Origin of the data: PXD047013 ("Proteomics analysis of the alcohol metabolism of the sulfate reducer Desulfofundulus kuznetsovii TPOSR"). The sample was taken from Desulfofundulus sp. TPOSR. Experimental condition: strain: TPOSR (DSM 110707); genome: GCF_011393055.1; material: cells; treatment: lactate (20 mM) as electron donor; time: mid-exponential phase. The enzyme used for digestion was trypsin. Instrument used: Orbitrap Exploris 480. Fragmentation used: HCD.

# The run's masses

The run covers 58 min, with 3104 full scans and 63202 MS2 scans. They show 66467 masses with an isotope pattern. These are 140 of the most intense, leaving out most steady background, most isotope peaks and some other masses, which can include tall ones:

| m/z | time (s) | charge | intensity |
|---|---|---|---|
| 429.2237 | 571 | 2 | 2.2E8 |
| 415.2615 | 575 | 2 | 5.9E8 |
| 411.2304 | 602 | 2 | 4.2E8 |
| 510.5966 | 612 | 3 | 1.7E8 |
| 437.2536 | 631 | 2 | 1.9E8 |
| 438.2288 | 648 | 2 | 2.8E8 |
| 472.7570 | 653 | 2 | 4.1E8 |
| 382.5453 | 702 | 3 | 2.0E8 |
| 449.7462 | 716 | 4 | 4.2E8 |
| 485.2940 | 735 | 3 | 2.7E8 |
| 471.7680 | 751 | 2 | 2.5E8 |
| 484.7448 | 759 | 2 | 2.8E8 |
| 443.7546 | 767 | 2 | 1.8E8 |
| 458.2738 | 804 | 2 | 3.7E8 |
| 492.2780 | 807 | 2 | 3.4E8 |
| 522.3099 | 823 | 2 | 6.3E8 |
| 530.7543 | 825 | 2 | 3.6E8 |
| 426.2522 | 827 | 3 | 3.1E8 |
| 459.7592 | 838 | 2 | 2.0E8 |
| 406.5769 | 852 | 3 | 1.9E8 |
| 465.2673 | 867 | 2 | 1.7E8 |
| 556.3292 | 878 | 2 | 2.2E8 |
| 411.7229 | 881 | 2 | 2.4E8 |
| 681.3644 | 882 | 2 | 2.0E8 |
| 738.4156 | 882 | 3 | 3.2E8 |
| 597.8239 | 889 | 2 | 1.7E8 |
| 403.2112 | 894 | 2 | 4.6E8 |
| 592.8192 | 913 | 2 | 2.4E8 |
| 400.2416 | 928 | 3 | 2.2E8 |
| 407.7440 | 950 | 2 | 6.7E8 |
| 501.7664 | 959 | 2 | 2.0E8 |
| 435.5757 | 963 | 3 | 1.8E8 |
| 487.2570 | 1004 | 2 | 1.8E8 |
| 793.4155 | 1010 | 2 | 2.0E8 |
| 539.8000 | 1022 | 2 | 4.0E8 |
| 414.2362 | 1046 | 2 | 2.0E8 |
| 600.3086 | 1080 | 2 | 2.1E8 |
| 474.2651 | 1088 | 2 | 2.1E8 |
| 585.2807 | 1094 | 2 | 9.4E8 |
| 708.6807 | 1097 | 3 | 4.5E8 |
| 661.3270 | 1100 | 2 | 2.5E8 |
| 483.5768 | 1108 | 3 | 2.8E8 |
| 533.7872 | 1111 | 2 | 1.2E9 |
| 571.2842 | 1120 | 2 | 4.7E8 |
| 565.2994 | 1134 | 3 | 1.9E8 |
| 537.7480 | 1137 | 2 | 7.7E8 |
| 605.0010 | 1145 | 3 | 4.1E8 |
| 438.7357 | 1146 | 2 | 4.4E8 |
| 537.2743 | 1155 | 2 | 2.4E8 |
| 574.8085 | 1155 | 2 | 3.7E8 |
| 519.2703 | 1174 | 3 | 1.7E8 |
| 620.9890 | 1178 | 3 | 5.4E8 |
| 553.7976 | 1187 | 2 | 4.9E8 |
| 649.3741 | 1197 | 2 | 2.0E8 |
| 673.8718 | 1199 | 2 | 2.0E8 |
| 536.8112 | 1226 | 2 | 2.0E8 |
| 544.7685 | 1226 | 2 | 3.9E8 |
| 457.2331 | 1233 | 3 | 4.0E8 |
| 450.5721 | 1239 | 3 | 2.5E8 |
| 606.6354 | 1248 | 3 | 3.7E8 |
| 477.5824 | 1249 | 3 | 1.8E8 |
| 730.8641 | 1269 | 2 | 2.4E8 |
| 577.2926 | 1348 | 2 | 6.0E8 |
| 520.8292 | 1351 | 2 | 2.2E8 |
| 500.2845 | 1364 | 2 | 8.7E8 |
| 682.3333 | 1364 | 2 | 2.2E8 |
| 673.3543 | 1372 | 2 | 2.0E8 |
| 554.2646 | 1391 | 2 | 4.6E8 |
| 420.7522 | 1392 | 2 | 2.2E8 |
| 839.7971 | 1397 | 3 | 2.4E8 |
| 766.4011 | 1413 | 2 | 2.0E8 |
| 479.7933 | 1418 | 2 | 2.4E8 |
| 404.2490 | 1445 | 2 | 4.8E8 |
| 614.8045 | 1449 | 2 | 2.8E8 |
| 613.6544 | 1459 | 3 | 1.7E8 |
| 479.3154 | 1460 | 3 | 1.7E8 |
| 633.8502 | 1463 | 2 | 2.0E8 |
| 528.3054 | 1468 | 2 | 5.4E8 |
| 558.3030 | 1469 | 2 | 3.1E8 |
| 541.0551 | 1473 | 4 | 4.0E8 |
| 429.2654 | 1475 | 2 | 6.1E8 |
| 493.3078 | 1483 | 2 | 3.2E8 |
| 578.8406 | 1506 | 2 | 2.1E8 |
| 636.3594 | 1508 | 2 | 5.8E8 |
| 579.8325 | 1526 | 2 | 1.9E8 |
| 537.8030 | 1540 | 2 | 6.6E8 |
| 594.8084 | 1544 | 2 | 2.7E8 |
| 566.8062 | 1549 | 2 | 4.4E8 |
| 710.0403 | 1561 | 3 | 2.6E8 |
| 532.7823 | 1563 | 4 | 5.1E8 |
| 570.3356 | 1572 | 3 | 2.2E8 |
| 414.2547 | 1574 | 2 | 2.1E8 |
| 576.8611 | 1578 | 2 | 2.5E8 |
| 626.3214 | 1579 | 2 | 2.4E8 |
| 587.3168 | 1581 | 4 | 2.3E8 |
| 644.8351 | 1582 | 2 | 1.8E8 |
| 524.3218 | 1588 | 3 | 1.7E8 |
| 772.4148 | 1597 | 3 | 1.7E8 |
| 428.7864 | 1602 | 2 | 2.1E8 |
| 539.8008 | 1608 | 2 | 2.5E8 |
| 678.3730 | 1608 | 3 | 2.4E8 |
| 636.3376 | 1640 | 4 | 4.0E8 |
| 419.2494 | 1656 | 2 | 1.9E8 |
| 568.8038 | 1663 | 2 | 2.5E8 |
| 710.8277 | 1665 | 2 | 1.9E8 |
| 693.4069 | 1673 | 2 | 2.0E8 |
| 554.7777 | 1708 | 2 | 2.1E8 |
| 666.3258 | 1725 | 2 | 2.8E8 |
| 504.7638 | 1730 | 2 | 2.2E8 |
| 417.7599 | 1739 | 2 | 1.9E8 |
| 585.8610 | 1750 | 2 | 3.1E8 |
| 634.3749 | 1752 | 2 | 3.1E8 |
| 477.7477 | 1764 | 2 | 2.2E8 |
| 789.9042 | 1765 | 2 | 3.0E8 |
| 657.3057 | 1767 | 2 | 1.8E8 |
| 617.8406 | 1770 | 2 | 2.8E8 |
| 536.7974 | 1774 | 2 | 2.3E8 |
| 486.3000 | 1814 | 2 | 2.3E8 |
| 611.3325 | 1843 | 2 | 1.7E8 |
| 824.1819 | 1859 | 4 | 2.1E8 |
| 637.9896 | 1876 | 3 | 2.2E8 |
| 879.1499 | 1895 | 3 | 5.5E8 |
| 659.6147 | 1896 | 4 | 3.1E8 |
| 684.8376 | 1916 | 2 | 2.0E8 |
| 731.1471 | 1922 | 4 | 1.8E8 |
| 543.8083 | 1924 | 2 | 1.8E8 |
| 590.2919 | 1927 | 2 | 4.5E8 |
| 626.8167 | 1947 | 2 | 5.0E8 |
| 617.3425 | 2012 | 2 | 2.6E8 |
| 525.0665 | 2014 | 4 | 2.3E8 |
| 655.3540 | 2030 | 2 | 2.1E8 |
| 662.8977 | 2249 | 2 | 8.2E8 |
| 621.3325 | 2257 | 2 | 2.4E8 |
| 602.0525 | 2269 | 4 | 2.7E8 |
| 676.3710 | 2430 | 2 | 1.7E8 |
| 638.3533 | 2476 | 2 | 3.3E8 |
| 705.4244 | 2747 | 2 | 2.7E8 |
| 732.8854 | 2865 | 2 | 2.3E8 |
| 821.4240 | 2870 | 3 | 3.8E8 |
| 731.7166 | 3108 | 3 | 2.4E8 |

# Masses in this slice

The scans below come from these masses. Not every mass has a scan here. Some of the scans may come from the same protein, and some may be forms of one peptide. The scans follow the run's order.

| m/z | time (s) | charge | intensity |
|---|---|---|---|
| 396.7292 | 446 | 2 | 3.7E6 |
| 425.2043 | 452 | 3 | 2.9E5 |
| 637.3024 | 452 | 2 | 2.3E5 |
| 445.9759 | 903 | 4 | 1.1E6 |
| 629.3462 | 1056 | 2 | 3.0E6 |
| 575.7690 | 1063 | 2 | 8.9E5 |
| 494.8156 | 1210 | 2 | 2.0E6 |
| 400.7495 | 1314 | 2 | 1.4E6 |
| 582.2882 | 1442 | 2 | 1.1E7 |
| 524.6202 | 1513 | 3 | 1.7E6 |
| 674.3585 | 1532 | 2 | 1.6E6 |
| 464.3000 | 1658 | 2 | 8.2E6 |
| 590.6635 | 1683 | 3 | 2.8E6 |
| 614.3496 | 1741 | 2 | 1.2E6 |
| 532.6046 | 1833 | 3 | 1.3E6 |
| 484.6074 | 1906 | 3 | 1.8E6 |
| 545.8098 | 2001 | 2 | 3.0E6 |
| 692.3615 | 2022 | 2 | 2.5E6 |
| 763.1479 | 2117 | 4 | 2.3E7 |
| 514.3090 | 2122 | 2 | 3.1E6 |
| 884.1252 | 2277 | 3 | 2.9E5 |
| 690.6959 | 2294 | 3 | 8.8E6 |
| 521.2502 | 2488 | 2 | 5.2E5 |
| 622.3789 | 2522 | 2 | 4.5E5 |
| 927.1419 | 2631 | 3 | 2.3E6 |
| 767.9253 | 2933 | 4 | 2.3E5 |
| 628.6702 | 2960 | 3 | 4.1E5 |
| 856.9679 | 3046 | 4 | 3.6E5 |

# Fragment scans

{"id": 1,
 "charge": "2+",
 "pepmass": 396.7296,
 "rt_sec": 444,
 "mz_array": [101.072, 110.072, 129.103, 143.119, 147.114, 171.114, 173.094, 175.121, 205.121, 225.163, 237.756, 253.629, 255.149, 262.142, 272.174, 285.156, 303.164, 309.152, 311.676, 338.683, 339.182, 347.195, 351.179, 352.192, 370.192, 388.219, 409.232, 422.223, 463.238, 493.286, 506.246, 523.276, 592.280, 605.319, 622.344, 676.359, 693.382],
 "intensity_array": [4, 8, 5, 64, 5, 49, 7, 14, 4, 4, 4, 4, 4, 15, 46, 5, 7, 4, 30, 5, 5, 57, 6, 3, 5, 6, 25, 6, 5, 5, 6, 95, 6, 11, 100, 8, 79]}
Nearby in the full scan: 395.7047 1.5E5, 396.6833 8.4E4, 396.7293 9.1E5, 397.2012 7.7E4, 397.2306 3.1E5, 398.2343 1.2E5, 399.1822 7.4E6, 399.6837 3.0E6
Peptide: VAVNHPR
Estimated probability: 99%
Alternative assignments: n/a
Identified fragments: 110.072: H immonium | 143.119: a2 | 171.114: b2 | 175.121: y1 | 253.629: y4-NH3^2+ | 255.149: y2-NH3 | 262.142: y4^2+ | 272.174: y2 | 285.156: int(AVN) | 303.164: y5-NH3^2+ | 311.676: y5^2+ | 338.683: y6-NH3^2+ | 347.195: y6^2+ | 351.179: int(VNH) | 388.219: p-NH3^2+ | 409.232: y3 | 506.246: y4-NH3 | 523.276: y4 | 605.319: y5-NH3 | 622.344: y5 | 676.359: y6-NH3 | 693.382: y6

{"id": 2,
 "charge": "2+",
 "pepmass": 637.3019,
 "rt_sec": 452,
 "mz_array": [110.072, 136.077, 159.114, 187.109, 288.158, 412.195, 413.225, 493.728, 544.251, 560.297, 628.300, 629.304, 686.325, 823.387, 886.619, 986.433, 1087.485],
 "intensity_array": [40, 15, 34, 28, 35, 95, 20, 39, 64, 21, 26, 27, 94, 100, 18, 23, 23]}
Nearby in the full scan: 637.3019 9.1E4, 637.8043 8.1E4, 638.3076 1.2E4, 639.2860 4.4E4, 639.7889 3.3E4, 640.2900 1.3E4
Peptide: SVTYHGSEHTR
Estimated probability: 99%
Alternative assignments: n/a
Identified fragments: 110.072: H immonium | 136.077: Y immonium | 159.114: a2 | 187.109: b2 | 288.158: b3 | 412.195: y7^2+ | 413.225: y3 | 493.728: y8^2+ | 544.251: y9^2+ | 628.300: p-H2O^2+ | 629.304: y5 | 686.325: y6 | 823.387: y7 | 986.433: y8 | 1087.485: y9

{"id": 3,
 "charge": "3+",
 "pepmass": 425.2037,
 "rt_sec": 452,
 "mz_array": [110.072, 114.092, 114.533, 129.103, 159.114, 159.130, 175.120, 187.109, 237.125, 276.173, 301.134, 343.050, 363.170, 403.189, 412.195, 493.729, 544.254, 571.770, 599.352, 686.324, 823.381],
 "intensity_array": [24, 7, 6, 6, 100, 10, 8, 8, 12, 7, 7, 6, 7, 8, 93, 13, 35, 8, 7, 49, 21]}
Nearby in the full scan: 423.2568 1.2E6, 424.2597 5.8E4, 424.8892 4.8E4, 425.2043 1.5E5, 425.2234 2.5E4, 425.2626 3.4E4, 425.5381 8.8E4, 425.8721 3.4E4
Same neutral mass as scan 2, at another charge and at about the same time. The peaks in common include that scan's b2, y6, y7, y7^2+, y8^2+ and y9^2+.
Peptide: SVTYHGSEHTR
Estimated probability: 99%
Alternative assignments: n/a
Identified fragments: 110.072: H immonium | 159.114: a2 | 175.120: y1 | 187.109: b2 | 301.134: int(YH) | 363.170: y9^3+ | 403.189: y7-H2O^2+ | 412.195: y7^2+ | 493.729: y8^2+ | 544.254: y9^2+ | 686.324: y6 | 823.381: y7

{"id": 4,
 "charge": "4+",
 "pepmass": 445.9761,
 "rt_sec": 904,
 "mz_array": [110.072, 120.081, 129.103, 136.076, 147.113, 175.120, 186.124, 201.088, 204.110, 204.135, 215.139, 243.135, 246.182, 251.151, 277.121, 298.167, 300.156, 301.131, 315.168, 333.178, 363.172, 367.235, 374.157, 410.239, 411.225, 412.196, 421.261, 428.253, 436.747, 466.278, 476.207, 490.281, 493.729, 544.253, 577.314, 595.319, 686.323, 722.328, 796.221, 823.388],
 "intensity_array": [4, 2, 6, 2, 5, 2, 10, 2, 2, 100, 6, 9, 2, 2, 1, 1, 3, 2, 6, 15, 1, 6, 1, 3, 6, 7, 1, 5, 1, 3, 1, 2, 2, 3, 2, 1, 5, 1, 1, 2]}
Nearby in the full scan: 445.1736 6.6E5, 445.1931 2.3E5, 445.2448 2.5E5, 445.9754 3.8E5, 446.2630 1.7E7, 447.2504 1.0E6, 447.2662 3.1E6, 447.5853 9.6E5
Compared with scan 3, this peptide measures about 507.29 Da heavier. The peaks in common include scan 3's y1, y6, y7, y7^2+, y8^2+, y9^2+ and y9^3+.
Peptide: HLGLSSVTYHGSEHTR
Estimated probability: 99%
Alternative assignments: n/a
Identified fragments: 110.072: H immonium | 136.076: Y immonium | 175.120: y1 | 251.151: b2 | 298.167: b6^2+ | 363.172: y9^3+ | 412.196: y7^2+ | 421.261: b4 | 490.281: b5-H2O | 493.729: y8^2+ | 544.253: y9^2+ | 577.314: b6-H2O | 595.319: b6 | 686.323: y6 | 823.388: y7

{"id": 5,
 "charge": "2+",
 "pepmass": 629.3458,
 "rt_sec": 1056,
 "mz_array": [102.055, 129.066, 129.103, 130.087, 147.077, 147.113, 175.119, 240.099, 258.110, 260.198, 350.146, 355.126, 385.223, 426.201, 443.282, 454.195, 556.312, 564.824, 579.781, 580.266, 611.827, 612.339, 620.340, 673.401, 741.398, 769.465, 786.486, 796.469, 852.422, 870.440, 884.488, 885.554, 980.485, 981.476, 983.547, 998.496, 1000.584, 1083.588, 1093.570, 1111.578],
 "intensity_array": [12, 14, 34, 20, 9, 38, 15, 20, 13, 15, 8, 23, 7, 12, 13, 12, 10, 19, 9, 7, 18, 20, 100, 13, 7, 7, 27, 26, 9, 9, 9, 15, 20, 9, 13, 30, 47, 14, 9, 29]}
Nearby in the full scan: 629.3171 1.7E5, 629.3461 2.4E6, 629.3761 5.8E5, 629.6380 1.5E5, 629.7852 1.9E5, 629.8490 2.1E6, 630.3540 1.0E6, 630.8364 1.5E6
Peptide: EQN[Deamidated]VLREQLK
Estimated probability: 99%
Alternative assignments: n/a
Identified fragments: 102.055: a1 | 129.103: y1-H2O | 130.087: y1-NH3 | 147.113: y1 | 240.099: b2-H2O | 258.110: b2 | 260.198: y2 | 355.126: b3-H2O | 443.282: y7^2+ | 454.195: b4-H2O | 556.312: y9-NH3^2+ | 564.824: y9^2+ | 620.340: p-H2O^2+ | 673.401: y5 | 741.398: b6 | 769.465: y6-NH3 | 786.486: y6 | 852.422: b7-H2O | 870.440: b7 | 885.554: y7 | 980.485: b8-H2O | 981.476: b8-NH3 | 983.547: y8-NH3 | 998.496: b8 | 1000.584: y8 | 1083.588: a9 | 1093.570: b9-H2O | 1111.578: b9

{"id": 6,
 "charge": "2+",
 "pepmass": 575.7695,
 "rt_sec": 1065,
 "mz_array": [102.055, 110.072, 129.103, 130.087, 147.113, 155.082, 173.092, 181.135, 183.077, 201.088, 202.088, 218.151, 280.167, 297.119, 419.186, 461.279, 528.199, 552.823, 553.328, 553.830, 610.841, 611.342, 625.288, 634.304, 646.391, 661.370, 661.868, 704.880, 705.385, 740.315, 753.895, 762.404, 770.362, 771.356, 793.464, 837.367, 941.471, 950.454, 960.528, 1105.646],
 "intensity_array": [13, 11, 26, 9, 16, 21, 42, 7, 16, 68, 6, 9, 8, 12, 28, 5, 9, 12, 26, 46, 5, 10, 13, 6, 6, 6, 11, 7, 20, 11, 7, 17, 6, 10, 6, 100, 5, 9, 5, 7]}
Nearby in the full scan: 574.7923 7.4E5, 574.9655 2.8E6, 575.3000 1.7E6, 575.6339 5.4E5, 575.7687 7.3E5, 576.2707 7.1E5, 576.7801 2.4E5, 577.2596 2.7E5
Peptide: AEIPDGEEYK
Estimated probability: 99%
Alternative assignments: n/a
Identified fragments: 102.055: E immonium | 129.103: y1-H2O | 130.087: y1-NH3 | 147.113: y1 | 173.092: a2 | 183.077: b2-H2O | 201.088: b2 | 419.186: y7^2+ | 528.199: int(PDGEE) | 625.288: y5 | 740.315: y6 | 837.367: y7 | 950.454: y8

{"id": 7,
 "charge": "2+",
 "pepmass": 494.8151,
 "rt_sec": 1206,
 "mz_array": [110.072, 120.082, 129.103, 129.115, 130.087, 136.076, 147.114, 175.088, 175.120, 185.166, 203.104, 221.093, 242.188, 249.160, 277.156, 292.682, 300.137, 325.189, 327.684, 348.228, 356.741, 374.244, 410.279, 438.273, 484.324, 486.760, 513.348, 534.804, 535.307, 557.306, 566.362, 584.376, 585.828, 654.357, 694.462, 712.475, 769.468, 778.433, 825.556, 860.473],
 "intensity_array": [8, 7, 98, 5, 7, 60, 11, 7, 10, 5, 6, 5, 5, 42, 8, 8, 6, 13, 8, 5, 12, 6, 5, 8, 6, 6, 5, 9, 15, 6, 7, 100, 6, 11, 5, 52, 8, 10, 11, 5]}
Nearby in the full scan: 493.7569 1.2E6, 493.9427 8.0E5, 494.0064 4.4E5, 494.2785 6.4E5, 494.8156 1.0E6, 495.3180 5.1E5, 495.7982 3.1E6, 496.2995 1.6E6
Peptide: YLKPLNLK
Estimated probability: 99%
Alternative assignments: n/a
Identified fragments: 129.103: y1-H2O | 130.087: y1-NH3 | 136.076: Y immonium | 147.114: y1 | 242.188: y2-H2O | 249.160: a2 | 277.156: b2 | 325.189: int(PLN) | 348.228: y6-NH3^2+ | 356.741: y6^2+ | 374.244: y3 | 438.273: int(PLNL) | 584.376: y5 | 712.475: y6 | 825.556: y7

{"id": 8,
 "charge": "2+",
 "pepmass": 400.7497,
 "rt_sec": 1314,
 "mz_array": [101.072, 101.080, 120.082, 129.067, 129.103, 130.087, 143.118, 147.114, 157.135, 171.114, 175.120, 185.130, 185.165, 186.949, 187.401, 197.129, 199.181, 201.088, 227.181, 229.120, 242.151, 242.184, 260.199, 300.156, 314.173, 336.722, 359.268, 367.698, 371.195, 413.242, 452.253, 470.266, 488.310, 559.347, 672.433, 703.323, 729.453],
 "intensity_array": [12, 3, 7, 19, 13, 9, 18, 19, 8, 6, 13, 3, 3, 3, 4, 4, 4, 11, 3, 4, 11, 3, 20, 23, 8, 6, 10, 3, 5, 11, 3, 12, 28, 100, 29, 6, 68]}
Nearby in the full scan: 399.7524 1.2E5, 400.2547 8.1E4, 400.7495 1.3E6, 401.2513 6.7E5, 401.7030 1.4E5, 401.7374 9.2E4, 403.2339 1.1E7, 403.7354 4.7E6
Peptide: AGLAEVIK
Estimated probability: 99%
Alternative assignments: n/a
Identified fragments: 101.072: a2 | 129.067: b2 | 129.103: y1-H2O | 130.087: y1-NH3 | 143.118: int(GL-CO) | 147.114: y1 | 157.135: int(LA-CO) | 171.114: int(GL) | 185.130: int(LA) | 201.088: int(AE) | 229.120: int(EV) | 242.151: b3 | 260.199: y2 | 300.156: int(AEV) | 314.173: int(LAE) | 336.722: y6^2+ | 359.268: y3 | 371.195: int(GLAE) | 413.242: int(LAEV) | 488.310: y4 | 559.347: y5 | 672.433: y6 | 729.453: y7

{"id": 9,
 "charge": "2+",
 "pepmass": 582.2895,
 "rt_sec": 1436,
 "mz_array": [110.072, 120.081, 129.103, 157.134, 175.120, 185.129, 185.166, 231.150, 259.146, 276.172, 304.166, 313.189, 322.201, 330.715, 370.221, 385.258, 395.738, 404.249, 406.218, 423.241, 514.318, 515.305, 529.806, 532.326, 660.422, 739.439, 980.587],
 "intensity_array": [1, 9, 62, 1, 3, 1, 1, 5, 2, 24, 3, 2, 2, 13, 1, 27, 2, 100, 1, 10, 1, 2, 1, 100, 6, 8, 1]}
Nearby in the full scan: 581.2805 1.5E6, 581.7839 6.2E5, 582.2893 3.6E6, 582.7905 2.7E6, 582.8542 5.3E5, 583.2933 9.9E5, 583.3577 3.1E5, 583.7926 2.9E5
Peptide: no peptide assigned

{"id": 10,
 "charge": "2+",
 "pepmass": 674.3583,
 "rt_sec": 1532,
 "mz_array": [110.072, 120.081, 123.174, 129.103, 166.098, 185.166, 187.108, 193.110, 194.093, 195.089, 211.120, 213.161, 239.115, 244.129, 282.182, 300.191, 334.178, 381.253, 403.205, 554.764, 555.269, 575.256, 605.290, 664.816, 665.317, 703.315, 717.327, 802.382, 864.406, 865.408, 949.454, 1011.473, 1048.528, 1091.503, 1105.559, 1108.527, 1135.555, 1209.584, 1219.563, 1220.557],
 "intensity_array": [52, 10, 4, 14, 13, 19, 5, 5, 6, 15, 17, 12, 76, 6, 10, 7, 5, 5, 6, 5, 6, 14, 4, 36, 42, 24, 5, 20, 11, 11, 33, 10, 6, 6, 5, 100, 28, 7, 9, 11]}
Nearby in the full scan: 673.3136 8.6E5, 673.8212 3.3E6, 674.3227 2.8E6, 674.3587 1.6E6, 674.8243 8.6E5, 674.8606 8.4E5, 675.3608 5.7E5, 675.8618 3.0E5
Peptide: LVSVFVQGDNNR
Estimated probability: 99%
Alternative assignments: n/a
Identified fragments: 120.081: F immonium | 185.166: a2 | 213.161: b2 | 282.182: b3-H2O | 300.191: b3 | 334.178: int(SVF) | 381.253: b4-H2O | 403.205: y3 | 575.256: y5 | 703.315: y6 | 802.382: y7 | 949.454: y8 | 1048.528: y9 | 1135.555: y10

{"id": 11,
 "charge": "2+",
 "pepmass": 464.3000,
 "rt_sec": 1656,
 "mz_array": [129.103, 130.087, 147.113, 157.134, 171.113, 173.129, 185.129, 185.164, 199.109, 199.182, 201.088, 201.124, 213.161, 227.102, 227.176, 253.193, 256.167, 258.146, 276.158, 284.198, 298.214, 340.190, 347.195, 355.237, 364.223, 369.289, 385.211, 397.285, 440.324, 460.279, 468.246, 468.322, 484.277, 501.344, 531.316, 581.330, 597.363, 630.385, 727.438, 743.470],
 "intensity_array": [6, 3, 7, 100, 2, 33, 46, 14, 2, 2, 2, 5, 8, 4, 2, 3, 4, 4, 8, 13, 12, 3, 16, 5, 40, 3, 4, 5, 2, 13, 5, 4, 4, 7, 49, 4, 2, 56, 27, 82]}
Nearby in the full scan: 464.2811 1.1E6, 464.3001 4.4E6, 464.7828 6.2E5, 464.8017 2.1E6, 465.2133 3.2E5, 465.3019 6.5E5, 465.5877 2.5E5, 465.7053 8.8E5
Peptide: AILVALAEK
Estimated probability: 99%
Alternative assignments: n/a
Identified fragments: 129.103: y1-H2O | 130.087: y1-NH3 | 147.113: y1 | 157.134: a2 | 171.113: int(VA) | 185.129: b2 | 185.164: int(LV-CO) | 199.182: int(IL-CO) | 201.088: int(AE) | 213.161: int(LV) | 227.176: int(IL) | 256.167: int(ALA) | 258.146: y2-H2O | 276.158: y2 | 284.198: int(LVA) | 298.214: b3 | 347.195: y3 | 355.237: int(VALA) | 369.289: a4 | 385.211: int(ALAE) | 397.285: b4 | 440.324: a5 | 460.279: y4 | 468.322: b5 | 531.316: y5 | 630.385: y6 | 743.470: y7

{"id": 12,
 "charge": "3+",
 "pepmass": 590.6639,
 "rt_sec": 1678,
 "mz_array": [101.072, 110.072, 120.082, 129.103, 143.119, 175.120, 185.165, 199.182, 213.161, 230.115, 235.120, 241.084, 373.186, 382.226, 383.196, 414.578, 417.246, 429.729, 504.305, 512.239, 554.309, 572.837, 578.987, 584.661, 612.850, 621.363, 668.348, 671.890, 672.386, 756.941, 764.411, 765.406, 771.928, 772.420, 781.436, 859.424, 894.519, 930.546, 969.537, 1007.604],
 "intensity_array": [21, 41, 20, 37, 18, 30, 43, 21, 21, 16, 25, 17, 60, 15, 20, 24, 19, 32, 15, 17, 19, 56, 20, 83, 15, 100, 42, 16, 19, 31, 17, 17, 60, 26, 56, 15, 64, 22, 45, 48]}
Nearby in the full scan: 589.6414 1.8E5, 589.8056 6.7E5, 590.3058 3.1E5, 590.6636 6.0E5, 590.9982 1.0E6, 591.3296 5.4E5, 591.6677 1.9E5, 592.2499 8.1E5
Peptide: QEGLTPHLLLNHLER
Estimated probability: 99%
Alternative assignments: n/a
Identified fragments: 101.072: a1 | 110.072: H immonium | 175.120: y1 | 230.115: a2 | 235.120: int(PH) | 241.084: b2-NH3 | 373.186: b7-H2O^2+ | 417.246: y3 | 429.729: b8-H2O^2+ | 504.305: y8^2+ | 512.239: b5-NH3 | 554.309: y4 | 572.837: y9^2+ | 584.661: p-H2O^3+ | 612.850: y10-NH3^2+ | 621.363: y10^2+ | 668.348: y5 | 671.890: y11^2+ | 672.386: y11^2+ iso1 | 756.941: y13^2+ | 764.411: y6-NH3 | 781.436: y6 | 894.519: y7 | 1007.604: y8

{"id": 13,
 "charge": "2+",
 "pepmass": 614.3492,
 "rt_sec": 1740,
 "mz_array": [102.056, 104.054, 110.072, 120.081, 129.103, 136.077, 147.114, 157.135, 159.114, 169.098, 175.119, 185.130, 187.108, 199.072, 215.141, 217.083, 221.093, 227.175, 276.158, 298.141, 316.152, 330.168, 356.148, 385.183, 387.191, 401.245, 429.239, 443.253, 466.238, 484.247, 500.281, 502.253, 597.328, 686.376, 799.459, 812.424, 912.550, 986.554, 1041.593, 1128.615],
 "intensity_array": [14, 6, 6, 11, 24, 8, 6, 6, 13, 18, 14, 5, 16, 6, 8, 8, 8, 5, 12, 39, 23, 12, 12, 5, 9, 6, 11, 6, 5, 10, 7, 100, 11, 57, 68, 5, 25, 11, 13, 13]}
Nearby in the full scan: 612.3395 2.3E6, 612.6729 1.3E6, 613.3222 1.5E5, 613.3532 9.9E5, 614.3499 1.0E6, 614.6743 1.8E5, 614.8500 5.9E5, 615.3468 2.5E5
Peptide: VSEILALPEEK
Estimated probability: 99%
Alternative assignments: n/a
Identified fragments: 102.056: E immonium | 129.103: y1-H2O | 147.114: y1 | 157.135: int(LA-CO) | 159.114: a2 | 169.098: b2-H2O | 185.130: int(LA) | 187.108: b2 | 199.072: int(SE-H2O) | 217.083: int(SE) | 227.175: int(IL) | 276.158: y2 | 298.141: b3-H2O | 316.152: b3 | 330.168: int(SEI) | 356.148: int(PEE) | 387.191: y3-H2O | 401.245: a4 | 429.239: b4 | 443.253: int(SEIL) | 484.247: y4-H2O | 502.253: y4 | 597.328: y5-H2O | 686.376: y6 | 799.459: y7 | 912.550: y8 | 1041.593: y9 | 1128.615: y10

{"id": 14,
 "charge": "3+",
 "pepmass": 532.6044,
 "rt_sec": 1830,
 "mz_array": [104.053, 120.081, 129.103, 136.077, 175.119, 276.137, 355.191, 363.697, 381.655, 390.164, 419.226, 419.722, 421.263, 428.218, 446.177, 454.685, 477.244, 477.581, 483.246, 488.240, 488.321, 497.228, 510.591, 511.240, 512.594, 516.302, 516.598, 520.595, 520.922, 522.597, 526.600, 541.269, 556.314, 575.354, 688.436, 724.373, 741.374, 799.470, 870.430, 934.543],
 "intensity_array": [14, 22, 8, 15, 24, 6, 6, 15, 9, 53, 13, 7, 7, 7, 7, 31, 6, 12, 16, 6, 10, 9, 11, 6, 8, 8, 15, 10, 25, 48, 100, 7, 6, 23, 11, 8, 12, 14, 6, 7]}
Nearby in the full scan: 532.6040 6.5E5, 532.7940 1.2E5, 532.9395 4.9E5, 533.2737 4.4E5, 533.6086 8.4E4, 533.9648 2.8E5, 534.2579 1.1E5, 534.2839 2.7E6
Peptide: MNLRPEEISSIIR and a calcium ion in place of two protons (+37.947 Da), position not fixed by the fragments
Estimated probability: 90%
Alternative assignments: n/a
Identified fragments: 104.053: M immonium | 175.119: y1 | 428.218: y7^2+ | 446.177: b7-NH3^2+ | 454.685: b7^2+ | 488.321: y4 | 526.600: p-H2O^3+ | 541.269: y9^2+ | 575.354: y5 | 688.436: y6 | 724.373: y12-NH3^2+ | 741.374: b6

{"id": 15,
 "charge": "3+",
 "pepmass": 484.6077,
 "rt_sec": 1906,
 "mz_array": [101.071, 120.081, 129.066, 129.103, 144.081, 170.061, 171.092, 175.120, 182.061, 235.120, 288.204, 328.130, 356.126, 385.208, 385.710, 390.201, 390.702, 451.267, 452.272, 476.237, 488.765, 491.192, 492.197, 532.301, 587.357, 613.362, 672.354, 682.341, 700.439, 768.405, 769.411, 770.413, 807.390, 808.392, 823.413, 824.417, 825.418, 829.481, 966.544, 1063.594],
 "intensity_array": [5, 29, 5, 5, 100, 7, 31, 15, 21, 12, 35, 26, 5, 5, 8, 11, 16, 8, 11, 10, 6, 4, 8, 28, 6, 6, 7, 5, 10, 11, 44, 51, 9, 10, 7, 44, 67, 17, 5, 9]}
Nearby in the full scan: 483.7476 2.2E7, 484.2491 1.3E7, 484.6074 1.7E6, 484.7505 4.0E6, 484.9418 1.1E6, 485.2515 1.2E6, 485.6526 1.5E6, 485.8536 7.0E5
Peptide: AGFLPHEIEVIAR
Estimated probability: 99%
Alternative assignments: n/a
Identified fragments: 101.071: a2 | 120.081: F immonium | 129.066: b2 | 175.120: y1 | 532.301: y9^2+ | 587.357: y5 | 700.439: y6 | 829.481: y7 | 966.544: y8 | 1063.594: y9

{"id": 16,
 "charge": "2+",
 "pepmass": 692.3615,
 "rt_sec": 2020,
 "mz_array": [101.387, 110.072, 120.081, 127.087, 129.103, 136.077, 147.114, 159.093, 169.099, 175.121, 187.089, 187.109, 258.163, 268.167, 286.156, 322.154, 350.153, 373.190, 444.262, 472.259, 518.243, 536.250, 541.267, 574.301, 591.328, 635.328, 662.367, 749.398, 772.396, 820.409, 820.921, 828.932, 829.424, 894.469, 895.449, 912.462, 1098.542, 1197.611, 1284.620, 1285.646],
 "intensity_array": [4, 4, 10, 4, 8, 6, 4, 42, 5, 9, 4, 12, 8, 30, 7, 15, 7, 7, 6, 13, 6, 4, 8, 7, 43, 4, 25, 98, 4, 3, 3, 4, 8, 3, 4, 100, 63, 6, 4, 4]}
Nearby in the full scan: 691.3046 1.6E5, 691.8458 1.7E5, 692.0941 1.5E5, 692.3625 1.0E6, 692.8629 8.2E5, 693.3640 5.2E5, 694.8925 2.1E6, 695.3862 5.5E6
Peptide: VSVWYSAPTAFR
Estimated probability: 99%
Alternative assignments: n/a
Identified fragments: 120.081: F immonium | 136.077: Y immonium | 159.093: W immonium | 169.099: b2-H2O | 175.121: y1 | 187.109: b2 | 258.163: int(VW-CO) | 268.167: b3-H2O | 286.156: int(VW) | 322.154: int(WY-CO) | 350.153: int(WY) | 373.190: int(SVW) | 444.262: a4 | 472.259: b4 | 536.250: int(SVWY) | 541.267: y9-NH3^2+ | 574.301: y5-NH3 | 591.328: y5 | 635.328: b5 | 662.367: y6 | 749.398: y7 | 895.449: y8-NH3 | 912.462: y8 | 1098.542: y9 | 1197.611: y10

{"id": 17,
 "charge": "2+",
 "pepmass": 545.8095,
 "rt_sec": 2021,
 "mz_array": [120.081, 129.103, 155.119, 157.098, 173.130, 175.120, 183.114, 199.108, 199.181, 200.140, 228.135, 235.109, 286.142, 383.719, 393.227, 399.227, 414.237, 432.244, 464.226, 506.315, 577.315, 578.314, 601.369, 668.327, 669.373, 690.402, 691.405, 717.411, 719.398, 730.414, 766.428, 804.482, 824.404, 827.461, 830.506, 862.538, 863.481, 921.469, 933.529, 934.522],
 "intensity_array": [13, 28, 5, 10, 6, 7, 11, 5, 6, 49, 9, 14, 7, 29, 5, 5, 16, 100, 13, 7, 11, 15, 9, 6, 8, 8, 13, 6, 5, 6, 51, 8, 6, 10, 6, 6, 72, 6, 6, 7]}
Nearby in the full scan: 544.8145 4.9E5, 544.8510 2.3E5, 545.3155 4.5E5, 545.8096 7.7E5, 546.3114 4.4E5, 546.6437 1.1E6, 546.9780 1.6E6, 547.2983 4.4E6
Peptide: NLPPYLFAR
Estimated probability: 99%
Alternative assignments: n/a
Identified fragments: 120.081: F immonium | 175.120: y1 | 200.140: a2 | 228.135: b2 | 383.719: y6^2+ | 393.227: y3 | 432.244: y7^2+ | 506.315: y4 | 669.373: y5 | 766.428: y6 | 863.481: y7
Further peaks fit a co-eluting peptide: GVELIIGMTR, charge 2, m/z 544.81; its peaks: 157.098: b2 | 286.142: b3 | 399.227: b4 | 577.315: y5 | 690.402: y6

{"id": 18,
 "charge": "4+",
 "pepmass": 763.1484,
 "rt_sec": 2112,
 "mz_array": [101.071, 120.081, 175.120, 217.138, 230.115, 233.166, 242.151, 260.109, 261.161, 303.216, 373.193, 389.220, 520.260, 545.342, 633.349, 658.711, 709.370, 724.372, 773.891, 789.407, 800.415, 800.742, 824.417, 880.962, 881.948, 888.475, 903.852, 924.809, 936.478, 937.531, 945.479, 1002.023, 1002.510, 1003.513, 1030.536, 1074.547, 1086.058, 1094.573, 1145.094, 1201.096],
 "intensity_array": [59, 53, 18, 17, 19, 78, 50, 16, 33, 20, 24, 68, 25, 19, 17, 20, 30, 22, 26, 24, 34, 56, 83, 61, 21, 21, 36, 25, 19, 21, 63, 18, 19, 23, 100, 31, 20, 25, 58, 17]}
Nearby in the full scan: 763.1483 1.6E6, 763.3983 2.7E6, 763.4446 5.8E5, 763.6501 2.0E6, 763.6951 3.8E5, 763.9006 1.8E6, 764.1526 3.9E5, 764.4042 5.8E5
Peptide: FLQMIQTQGLELTESQKADVEDLEKR
Estimated probability: 99%
Alternative assignments: n/a
Identified fragments: 101.071: Q immonium | 120.081: F immonium | 175.120: y1 | 230.115: int(QT) | 233.166: a2 | 242.151: int(LQ) | 260.109: int(QM) | 261.161: b2 | 303.216: y2 | 373.193: int(LQM) | 389.220: b3 | 520.260: b4 | 545.342: y4 | 633.349: b5 | 709.370: y12^2+ | 773.891: y13^2+ | 789.407: y6 | 824.417: y14^2+ | 880.962: y15^2+ | 888.475: y7 | 936.478: y16-H2O^2+ | 945.479: y16^2+ | 1002.023: y17^2+ | 1003.513: y8 | 1030.536: y18^2+ | 1074.547: y9 | 1086.058: y19-NH3^2+ | 1094.573: y19^2+ | 1145.094: y20^2+

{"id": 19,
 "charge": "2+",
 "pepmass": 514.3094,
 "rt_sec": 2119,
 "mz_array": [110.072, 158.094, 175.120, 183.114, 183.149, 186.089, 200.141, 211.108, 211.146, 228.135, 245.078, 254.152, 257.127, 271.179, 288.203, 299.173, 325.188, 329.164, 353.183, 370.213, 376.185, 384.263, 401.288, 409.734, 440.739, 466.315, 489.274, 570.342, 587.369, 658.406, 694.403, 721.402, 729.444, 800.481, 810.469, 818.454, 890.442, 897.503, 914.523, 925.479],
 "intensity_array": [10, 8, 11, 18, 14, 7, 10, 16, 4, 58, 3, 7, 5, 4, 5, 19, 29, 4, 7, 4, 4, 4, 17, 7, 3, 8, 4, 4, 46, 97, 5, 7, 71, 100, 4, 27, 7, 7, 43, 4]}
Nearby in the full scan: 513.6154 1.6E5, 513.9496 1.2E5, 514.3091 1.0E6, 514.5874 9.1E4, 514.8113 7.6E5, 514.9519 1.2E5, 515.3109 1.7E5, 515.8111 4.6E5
Peptide: LNAAAWLIR
Estimated probability: 99%
Alternative assignments: n/a
Identified fragments: 158.094: y1-NH3 | 175.120: y1 | 186.089: int(NA) | 200.141: a2 | 211.108: b2-NH3 | 228.135: b2 | 257.127: int(NAA) | 271.179: a3 | 288.203: y2 | 299.173: b3 | 329.164: int(AAW) | 353.183: b4-NH3 | 370.213: b4 | 384.263: y3-NH3 | 401.288: y3 | 570.342: y4-NH3 | 587.369: y4 | 658.406: y5 | 729.444: y6 | 800.481: y7 | 897.503: y8-NH3 | 914.523: y8

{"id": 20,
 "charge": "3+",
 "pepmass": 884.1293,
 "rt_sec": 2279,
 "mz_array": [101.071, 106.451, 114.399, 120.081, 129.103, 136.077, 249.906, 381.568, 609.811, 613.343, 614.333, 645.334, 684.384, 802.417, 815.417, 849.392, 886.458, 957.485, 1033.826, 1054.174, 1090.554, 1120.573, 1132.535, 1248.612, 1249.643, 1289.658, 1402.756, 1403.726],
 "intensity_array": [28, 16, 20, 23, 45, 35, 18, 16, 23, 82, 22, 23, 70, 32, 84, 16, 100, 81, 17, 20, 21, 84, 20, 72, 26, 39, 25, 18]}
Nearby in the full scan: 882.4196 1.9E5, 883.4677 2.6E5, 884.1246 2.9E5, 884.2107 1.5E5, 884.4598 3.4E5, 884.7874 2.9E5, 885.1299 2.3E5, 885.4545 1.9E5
Peptide: LKSNLDSGQFQAIQYAAMAGLNGPR
Estimated probability: 90%
Alternative assignments: n/a
Identified fragments: 101.071: Q immonium | 120.081: F immonium | 136.077: Y immonium | 609.811: b11^2+ | 613.343: y6 | 645.334: b12^2+ | 684.384: y7 | 815.417: b8 | 886.458: y9 | 957.485: y10 | 1090.554: b10 | 1120.573: y11 | 1248.612: y12 | 1289.658: b12 | 1402.756: b13

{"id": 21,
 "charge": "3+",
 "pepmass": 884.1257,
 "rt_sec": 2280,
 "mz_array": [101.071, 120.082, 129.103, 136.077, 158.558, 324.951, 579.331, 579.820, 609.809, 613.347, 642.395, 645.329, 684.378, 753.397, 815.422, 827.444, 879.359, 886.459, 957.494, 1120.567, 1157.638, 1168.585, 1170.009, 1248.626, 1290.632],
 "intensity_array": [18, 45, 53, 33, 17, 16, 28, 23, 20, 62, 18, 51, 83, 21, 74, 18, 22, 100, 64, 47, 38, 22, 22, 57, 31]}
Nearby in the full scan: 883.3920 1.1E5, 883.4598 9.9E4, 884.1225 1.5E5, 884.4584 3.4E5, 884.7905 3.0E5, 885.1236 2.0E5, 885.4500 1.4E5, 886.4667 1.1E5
The same precursor as scan 20 and at about the same time. Shared peaks include that scan's b11^2+, b12^2+, y6, y7, y9, y10, y11 and y12.
Peptide: LKSNLDSGQFQAIQYAAMAGLNGPR
Estimated probability: 90%
Alternative assignments: n/a
Identified fragments: 101.071: Q immonium | 120.082: F immonium | 136.077: Y immonium | 609.809: b11^2+ | 613.347: y6 | 645.329: b12^2+ | 684.378: y7 | 815.422: b8 | 886.459: y9 | 957.494: y10 | 1120.567: y11 | 1248.626: y12

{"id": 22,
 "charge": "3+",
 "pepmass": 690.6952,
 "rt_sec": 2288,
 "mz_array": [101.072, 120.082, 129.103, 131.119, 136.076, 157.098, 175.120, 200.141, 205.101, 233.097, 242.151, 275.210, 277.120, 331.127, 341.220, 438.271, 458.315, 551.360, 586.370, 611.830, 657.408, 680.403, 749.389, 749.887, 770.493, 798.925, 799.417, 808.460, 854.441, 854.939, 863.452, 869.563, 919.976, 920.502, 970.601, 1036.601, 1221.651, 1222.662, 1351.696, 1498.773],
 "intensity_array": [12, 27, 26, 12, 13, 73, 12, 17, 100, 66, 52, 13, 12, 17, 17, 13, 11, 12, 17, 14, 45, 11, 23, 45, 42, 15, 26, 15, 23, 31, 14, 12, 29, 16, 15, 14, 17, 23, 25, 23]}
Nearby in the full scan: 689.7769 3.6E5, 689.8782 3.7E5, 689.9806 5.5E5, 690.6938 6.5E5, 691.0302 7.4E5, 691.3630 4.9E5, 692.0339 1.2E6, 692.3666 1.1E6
Peptide: TMLQVFEGENLQELYKK
Estimated probability: 99%
Alternative assignments: n/a
Identified fragments: 101.072: Q immonium | 120.082: F immonium | 129.103: y1-H2O | 136.076: Y immonium | 205.101: a2 | 233.097: b2 | 275.210: y2 | 341.220: int(LQV) | 438.271: y3 | 551.360: y4 | 680.403: y5 | 749.389: y12^2+ | 798.925: y13^2+ | 808.460: y6 | 854.441: y14-NH3^2+ | 854.939: y14-NH3^2+ iso1 | 1221.651: y10 | 1222.662: y10 iso1

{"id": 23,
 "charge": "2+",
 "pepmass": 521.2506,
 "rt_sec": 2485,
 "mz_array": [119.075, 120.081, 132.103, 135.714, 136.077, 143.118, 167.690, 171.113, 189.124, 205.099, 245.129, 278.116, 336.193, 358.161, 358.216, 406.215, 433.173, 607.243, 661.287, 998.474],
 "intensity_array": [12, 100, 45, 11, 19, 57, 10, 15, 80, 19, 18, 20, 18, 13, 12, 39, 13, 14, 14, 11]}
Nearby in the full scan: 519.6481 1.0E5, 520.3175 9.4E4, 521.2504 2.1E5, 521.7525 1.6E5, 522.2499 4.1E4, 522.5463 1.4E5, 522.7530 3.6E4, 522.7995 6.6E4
Peptide: YNAEEVFGI
Estimated probability: 99%
Alternative assignments: n/a
Identified fragments: 120.081: F immonium | 132.103: y1 | 136.077: Y immonium | 171.113: y2-H2O | 189.124: y2 | 205.099: int(FG) | 278.116: b2 | 336.193: y3 | 358.161: int(EEV) | 607.243: b5

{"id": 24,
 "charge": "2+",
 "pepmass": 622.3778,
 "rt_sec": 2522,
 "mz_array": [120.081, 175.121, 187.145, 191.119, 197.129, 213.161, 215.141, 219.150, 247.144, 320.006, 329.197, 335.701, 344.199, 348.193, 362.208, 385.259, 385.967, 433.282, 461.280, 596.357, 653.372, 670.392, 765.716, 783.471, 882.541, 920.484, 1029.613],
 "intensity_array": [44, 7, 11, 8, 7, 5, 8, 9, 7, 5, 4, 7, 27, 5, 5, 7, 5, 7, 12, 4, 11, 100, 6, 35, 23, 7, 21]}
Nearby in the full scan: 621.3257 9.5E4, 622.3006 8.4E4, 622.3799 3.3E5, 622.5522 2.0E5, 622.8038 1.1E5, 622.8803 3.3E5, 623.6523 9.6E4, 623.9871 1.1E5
Peptide: LTFVLPVEIGR
Estimated probability: 99%
Alternative assignments: n/a
Identified fragments: 120.081: F immonium | 175.121: y1 | 187.145: a2 | 197.129: b2-H2O | 213.161: int(VL) | 215.141: b2 | 219.150: int(FV-CO) | 247.144: int(FV) | 335.701: y6^2+ | 344.199: b3-H2O | 348.193: int(TFV) | 362.208: b3 | 433.282: a4 | 461.280: b4 | 653.372: y6-NH3 | 670.392: y6 | 783.471: y7 | 882.541: y8 | 1029.613: y9

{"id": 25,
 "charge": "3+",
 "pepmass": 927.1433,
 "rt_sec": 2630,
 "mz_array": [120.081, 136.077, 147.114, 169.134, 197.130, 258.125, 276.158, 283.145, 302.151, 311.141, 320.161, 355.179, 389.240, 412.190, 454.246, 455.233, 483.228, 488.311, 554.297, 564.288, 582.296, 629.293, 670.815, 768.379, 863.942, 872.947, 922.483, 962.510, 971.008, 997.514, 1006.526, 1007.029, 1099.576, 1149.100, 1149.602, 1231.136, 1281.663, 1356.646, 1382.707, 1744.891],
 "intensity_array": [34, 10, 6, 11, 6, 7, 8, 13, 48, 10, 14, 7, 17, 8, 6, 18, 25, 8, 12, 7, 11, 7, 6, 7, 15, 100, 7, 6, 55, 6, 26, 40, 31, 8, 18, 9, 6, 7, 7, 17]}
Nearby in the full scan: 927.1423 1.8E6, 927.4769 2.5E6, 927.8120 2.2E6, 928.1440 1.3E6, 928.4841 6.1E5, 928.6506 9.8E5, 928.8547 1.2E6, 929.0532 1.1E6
Peptide: ATFYVWAPVPAGHTSESFTELVLEK
Estimated probability: 99%
Alternative assignments: n/a
Identified fragments: 120.081: F immonium | 136.077: Y immonium | 147.114: y1 | 169.134: int(PV-CO) | 197.130: int(PV) | 258.125: int(WA) | 276.158: y2 | 283.145: int(FY-CO) | 302.151: b3-H2O | 311.141: int(FY) | 320.161: b3 | 355.179: int(WAP) | 389.240: y3 | 412.190: int(TFY) | 454.246: int(VWAP) | 455.233: a4 | 483.228: b4 | 488.311: y4 | 554.297: a5 | 564.288: b5-H2O | 582.296: b5 | 768.379: b6 | 863.942: y16-H2O^2+ | 872.947: y16^2+ | 922.483: y17^2+ | 971.008: y18^2+ | 997.514: y19-H2O^2+ | 1006.526: y19^2+ | 1007.029: y19^2+ iso1 | 1099.576: y20^2+ | 1149.100: y21^2+ | 1149.602: y21^2+ iso1 | 1281.663: y11 | 1382.707: y12 | 1744.891: y16

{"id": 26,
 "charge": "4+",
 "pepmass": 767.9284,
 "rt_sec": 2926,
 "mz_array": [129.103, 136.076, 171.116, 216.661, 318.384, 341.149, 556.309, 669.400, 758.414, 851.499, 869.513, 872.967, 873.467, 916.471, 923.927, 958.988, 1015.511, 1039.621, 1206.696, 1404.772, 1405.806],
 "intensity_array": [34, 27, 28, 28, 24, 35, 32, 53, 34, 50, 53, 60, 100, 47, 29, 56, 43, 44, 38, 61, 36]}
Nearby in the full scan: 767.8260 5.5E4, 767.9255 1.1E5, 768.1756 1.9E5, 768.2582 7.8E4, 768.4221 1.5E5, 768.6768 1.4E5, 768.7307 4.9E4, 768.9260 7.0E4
Peptide: KAAGIDIISLGIGDPDQPTPDHIIEELIK
Estimated probability: 90%
Alternative assignments: n/a
Identified fragments: 129.103: y1-H2O | 171.116: int(GI) | 341.149: int(PDQ) | 556.309: b6 | 669.400: b7 | 758.414: y13-NH3^2+ | 851.499: b9-H2O | 869.513: b9 | 872.967: y15^2+ | 873.467: y15^2+ iso1 | 958.988: y17^2+ | 1015.511: y18^2+ | 1039.621: b11 | 1206.696: y10 | 1404.772: y12

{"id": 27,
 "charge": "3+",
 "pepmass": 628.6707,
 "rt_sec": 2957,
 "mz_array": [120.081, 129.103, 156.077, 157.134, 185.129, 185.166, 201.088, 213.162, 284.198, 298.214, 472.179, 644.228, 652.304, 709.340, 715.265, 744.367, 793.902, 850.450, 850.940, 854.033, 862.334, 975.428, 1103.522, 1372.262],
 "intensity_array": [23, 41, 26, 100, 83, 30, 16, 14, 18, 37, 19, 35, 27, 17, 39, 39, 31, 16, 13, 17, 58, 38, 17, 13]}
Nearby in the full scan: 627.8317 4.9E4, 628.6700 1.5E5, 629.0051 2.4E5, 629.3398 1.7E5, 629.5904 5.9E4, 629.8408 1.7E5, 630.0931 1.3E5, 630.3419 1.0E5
Compared with scan 11, this peptide measures about 956.40 Da heavier. The peaks in common include that scan's b2 and b3. Shifted by that mass: that scan's y1 to 1103.522 (y10 here).
Peptide: AILVALAEKIFAGDSNDH
Estimated probability: 99%
Alternative assignments: n/a
Identified fragments: 120.081: F immonium | 156.077: y1 | 157.134: a2 | 185.129: b2 | 185.166: int(LV-CO) | 201.088: int(AE) | 213.162: int(LV) | 284.198: int(LVA) | 298.214: b3 | 472.179: y4 | 644.228: y6 | 652.304: y12^2+ | 715.265: y7 | 744.367: y14^2+ | 793.902: y15^2+ | 850.450: y16^2+ | 862.334: y8 | 975.428: y9 | 1103.522: y10

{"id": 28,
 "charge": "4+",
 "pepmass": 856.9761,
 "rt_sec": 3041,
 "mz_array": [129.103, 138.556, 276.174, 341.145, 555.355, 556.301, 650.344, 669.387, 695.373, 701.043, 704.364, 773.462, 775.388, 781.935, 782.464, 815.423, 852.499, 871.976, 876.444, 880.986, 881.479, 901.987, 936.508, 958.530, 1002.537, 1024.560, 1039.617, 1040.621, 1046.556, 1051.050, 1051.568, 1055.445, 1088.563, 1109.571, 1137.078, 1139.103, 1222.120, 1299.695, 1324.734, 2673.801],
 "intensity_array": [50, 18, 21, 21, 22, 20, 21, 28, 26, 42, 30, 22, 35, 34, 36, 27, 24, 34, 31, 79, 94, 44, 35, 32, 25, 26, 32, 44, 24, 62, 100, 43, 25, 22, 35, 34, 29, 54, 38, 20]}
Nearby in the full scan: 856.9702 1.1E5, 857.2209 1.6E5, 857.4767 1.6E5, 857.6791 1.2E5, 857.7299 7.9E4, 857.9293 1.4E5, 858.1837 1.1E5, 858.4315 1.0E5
Against scan 26, this peptide measures about 356.19 Da heavier. Shared peaks include scan 26's b6, b7 and b11. Moved by the same mass, divided by the ion's charge: scan 26's y15^2+ to 1051.050 (y18^2+ here), y17^2+ to 1137.078 (y20^2+ here).
Peptide: KAAGIDIISLGIGDPDQPTPDHIIEELIKEAR
Estimated probability: 90%
Alternative assignments: n/a
Identified fragments: 341.145: int(PDQ) | 556.301: b6 | 669.387: b7 | 701.043: y18^3+ | 781.935: y13^2+ | 782.464: b8 | 852.499: b9-NH3 | 871.976: y15-H2O^2+ | 880.986: y15^2+ | 881.479: b18^2+ | 936.508: y16-NH3^2+ | 1002.537: y17^2+ | 1039.617: b11 | 1051.050: y18^2+ | 1137.078: y20^2+ | 1222.120: y22^2+ | 1324.734: b14

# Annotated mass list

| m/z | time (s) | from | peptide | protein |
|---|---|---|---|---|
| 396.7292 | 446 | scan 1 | VAVNHPR | aroB |
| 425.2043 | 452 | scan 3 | SVTYHGSEHTR | HD domain-containing protein (A0A1M6I0J0) |
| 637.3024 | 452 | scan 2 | SVTYHGSEHTR | HD domain-containing protein (A0A1M6I0J0) |
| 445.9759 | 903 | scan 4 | HLGLSSVTYHGSEHTR | HD domain-containing protein (A0A1M6I0J0) |
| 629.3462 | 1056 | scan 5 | EQN[Deamidated]VLREQLK | TatD DNase family protein (A0A1M6JY04) |
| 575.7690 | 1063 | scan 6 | AEIPDGEEYK | aroB |
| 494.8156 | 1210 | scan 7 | YLKPLNLK | RNA polymerase, sigma 54 subunit, RpoN/SigL (A0A1M6C491) |
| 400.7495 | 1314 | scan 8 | AGLAEVIK | aroB |
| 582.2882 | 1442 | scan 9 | no label | - |
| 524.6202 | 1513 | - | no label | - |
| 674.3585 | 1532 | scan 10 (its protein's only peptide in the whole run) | LVSVFVQGDNNR | Endonuclease, Uma2 family (Restriction endonuclease fold) (A0A1M6CNV7) (rests on one peptide) |
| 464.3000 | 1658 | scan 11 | AILVALAEK | ATP-binding protein (A0A1M6E0A6) |
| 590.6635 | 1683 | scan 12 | QEGLTPHLLLNHLER | TatD DNase family protein (A0A1M6JY04) |
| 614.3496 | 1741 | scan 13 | VSEILALPEEK | ATP-binding protein (A0A1M6E0A6) |
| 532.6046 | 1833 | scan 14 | MNLRPEEISSIIR with a calcium ion in place of two protons (+37.947 Da) (unlocalised) | atpA |
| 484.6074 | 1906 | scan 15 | AGFLPHEIEVIAR | HD domain-containing protein (A0A1M6DXW0) |
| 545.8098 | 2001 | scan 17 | NLPPYLFAR | dapL |
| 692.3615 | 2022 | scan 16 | VSVWYSAPTAFR | acetate--CoA ligase (A0A1M6IEE4) |
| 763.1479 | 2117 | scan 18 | FLQMIQTQGLELTESQKADVEDLEKR | Cell fate regulator YlbF, YheA/YmcA/DUF963 family (Controls sporulation, competence, biofilm development) (A0A1M6BMU0) |
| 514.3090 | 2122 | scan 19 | LNAAAWLIR | RNA polymerase, sigma 54 subunit, RpoN/SigL (A0A1M6C491) |
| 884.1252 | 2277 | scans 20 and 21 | LKSNLDSGQFQAIQYAAMAGLNGPR | dapL |
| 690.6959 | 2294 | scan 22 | TMLQVFEGENLQELYKK | ATP-binding protein (A0A1M6E0A6) |
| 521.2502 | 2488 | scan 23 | YNAEEVFGI | TatD DNase family protein (A0A1M6JY04) |
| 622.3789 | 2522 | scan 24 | LTFVLPVEIGR | aroB |
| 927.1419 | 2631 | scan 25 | ATFYVWAPVPAGHTSESFTELVLEK | dapL |
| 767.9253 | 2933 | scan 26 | KAAGIDIISLGIGDPDQPTPDHIIEELIK | dapL |
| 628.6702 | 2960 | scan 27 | AILVALAEKIFAGDSNDH | ATP-binding protein (A0A1M6E0A6) |
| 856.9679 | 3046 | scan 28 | KAAGIDIISLGIGDPDQPTPDHIIEELIKEAR | dapL |

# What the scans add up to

- Scans 1, 6, 8 and 24: 4 peptides of 3-dehydroquinate synthase (aroB, A0A1M6GFB4, Desulfofundulus thermosubterraneus). These scans cover residues 68-77, 144-150, 181-188 and 331-341 of its 362 residues.
- Scans 2, 3 and 4: 2 peptides of HD domain-containing protein (SAMN02745219_02159, A0A1M6I0J0, Desulfofundulus thermosubterraneus). These scans cover residues 33-48 of its 174 residues.
- Scans 5, 12 and 23: 3 peptides of TatD DNase family protein (SAMN02745219_02732, A0A1M6JY04, Desulfofundulus thermosubterraneus). These scans cover residues 113-122, 187-201 and 245-253 of its 253 residues.
- Scans 7 and 19: 2 peptides of RNA polymerase, sigma 54 subunit, RpoN/SigL (SAMN02745219_00589, A0A1M6C491, Desulfofundulus thermosubterraneus). These scans cover residues 318-326 and 356-363 of its 471 residues.
- Scans 11, 13, 22 and 27: 4 peptides of ATP-binding protein (SAMN02745219_01082, A0A1M6E0A6, Desulfofundulus thermosubterraneus). These scans cover residues 970-986, 1104-1114 and 1117-1134 of its 1134 residues.
- Scans 17, 20, 21, 25, 26 and 28: 5 peptides of LL-diaminopimelate aminotransferase (dapL, A0A1M6BR64, Desulfofundulus thermosubterraneus). These scans cover residues 11-19, 28-59, 265-289 and 322-346 of its 392 residues.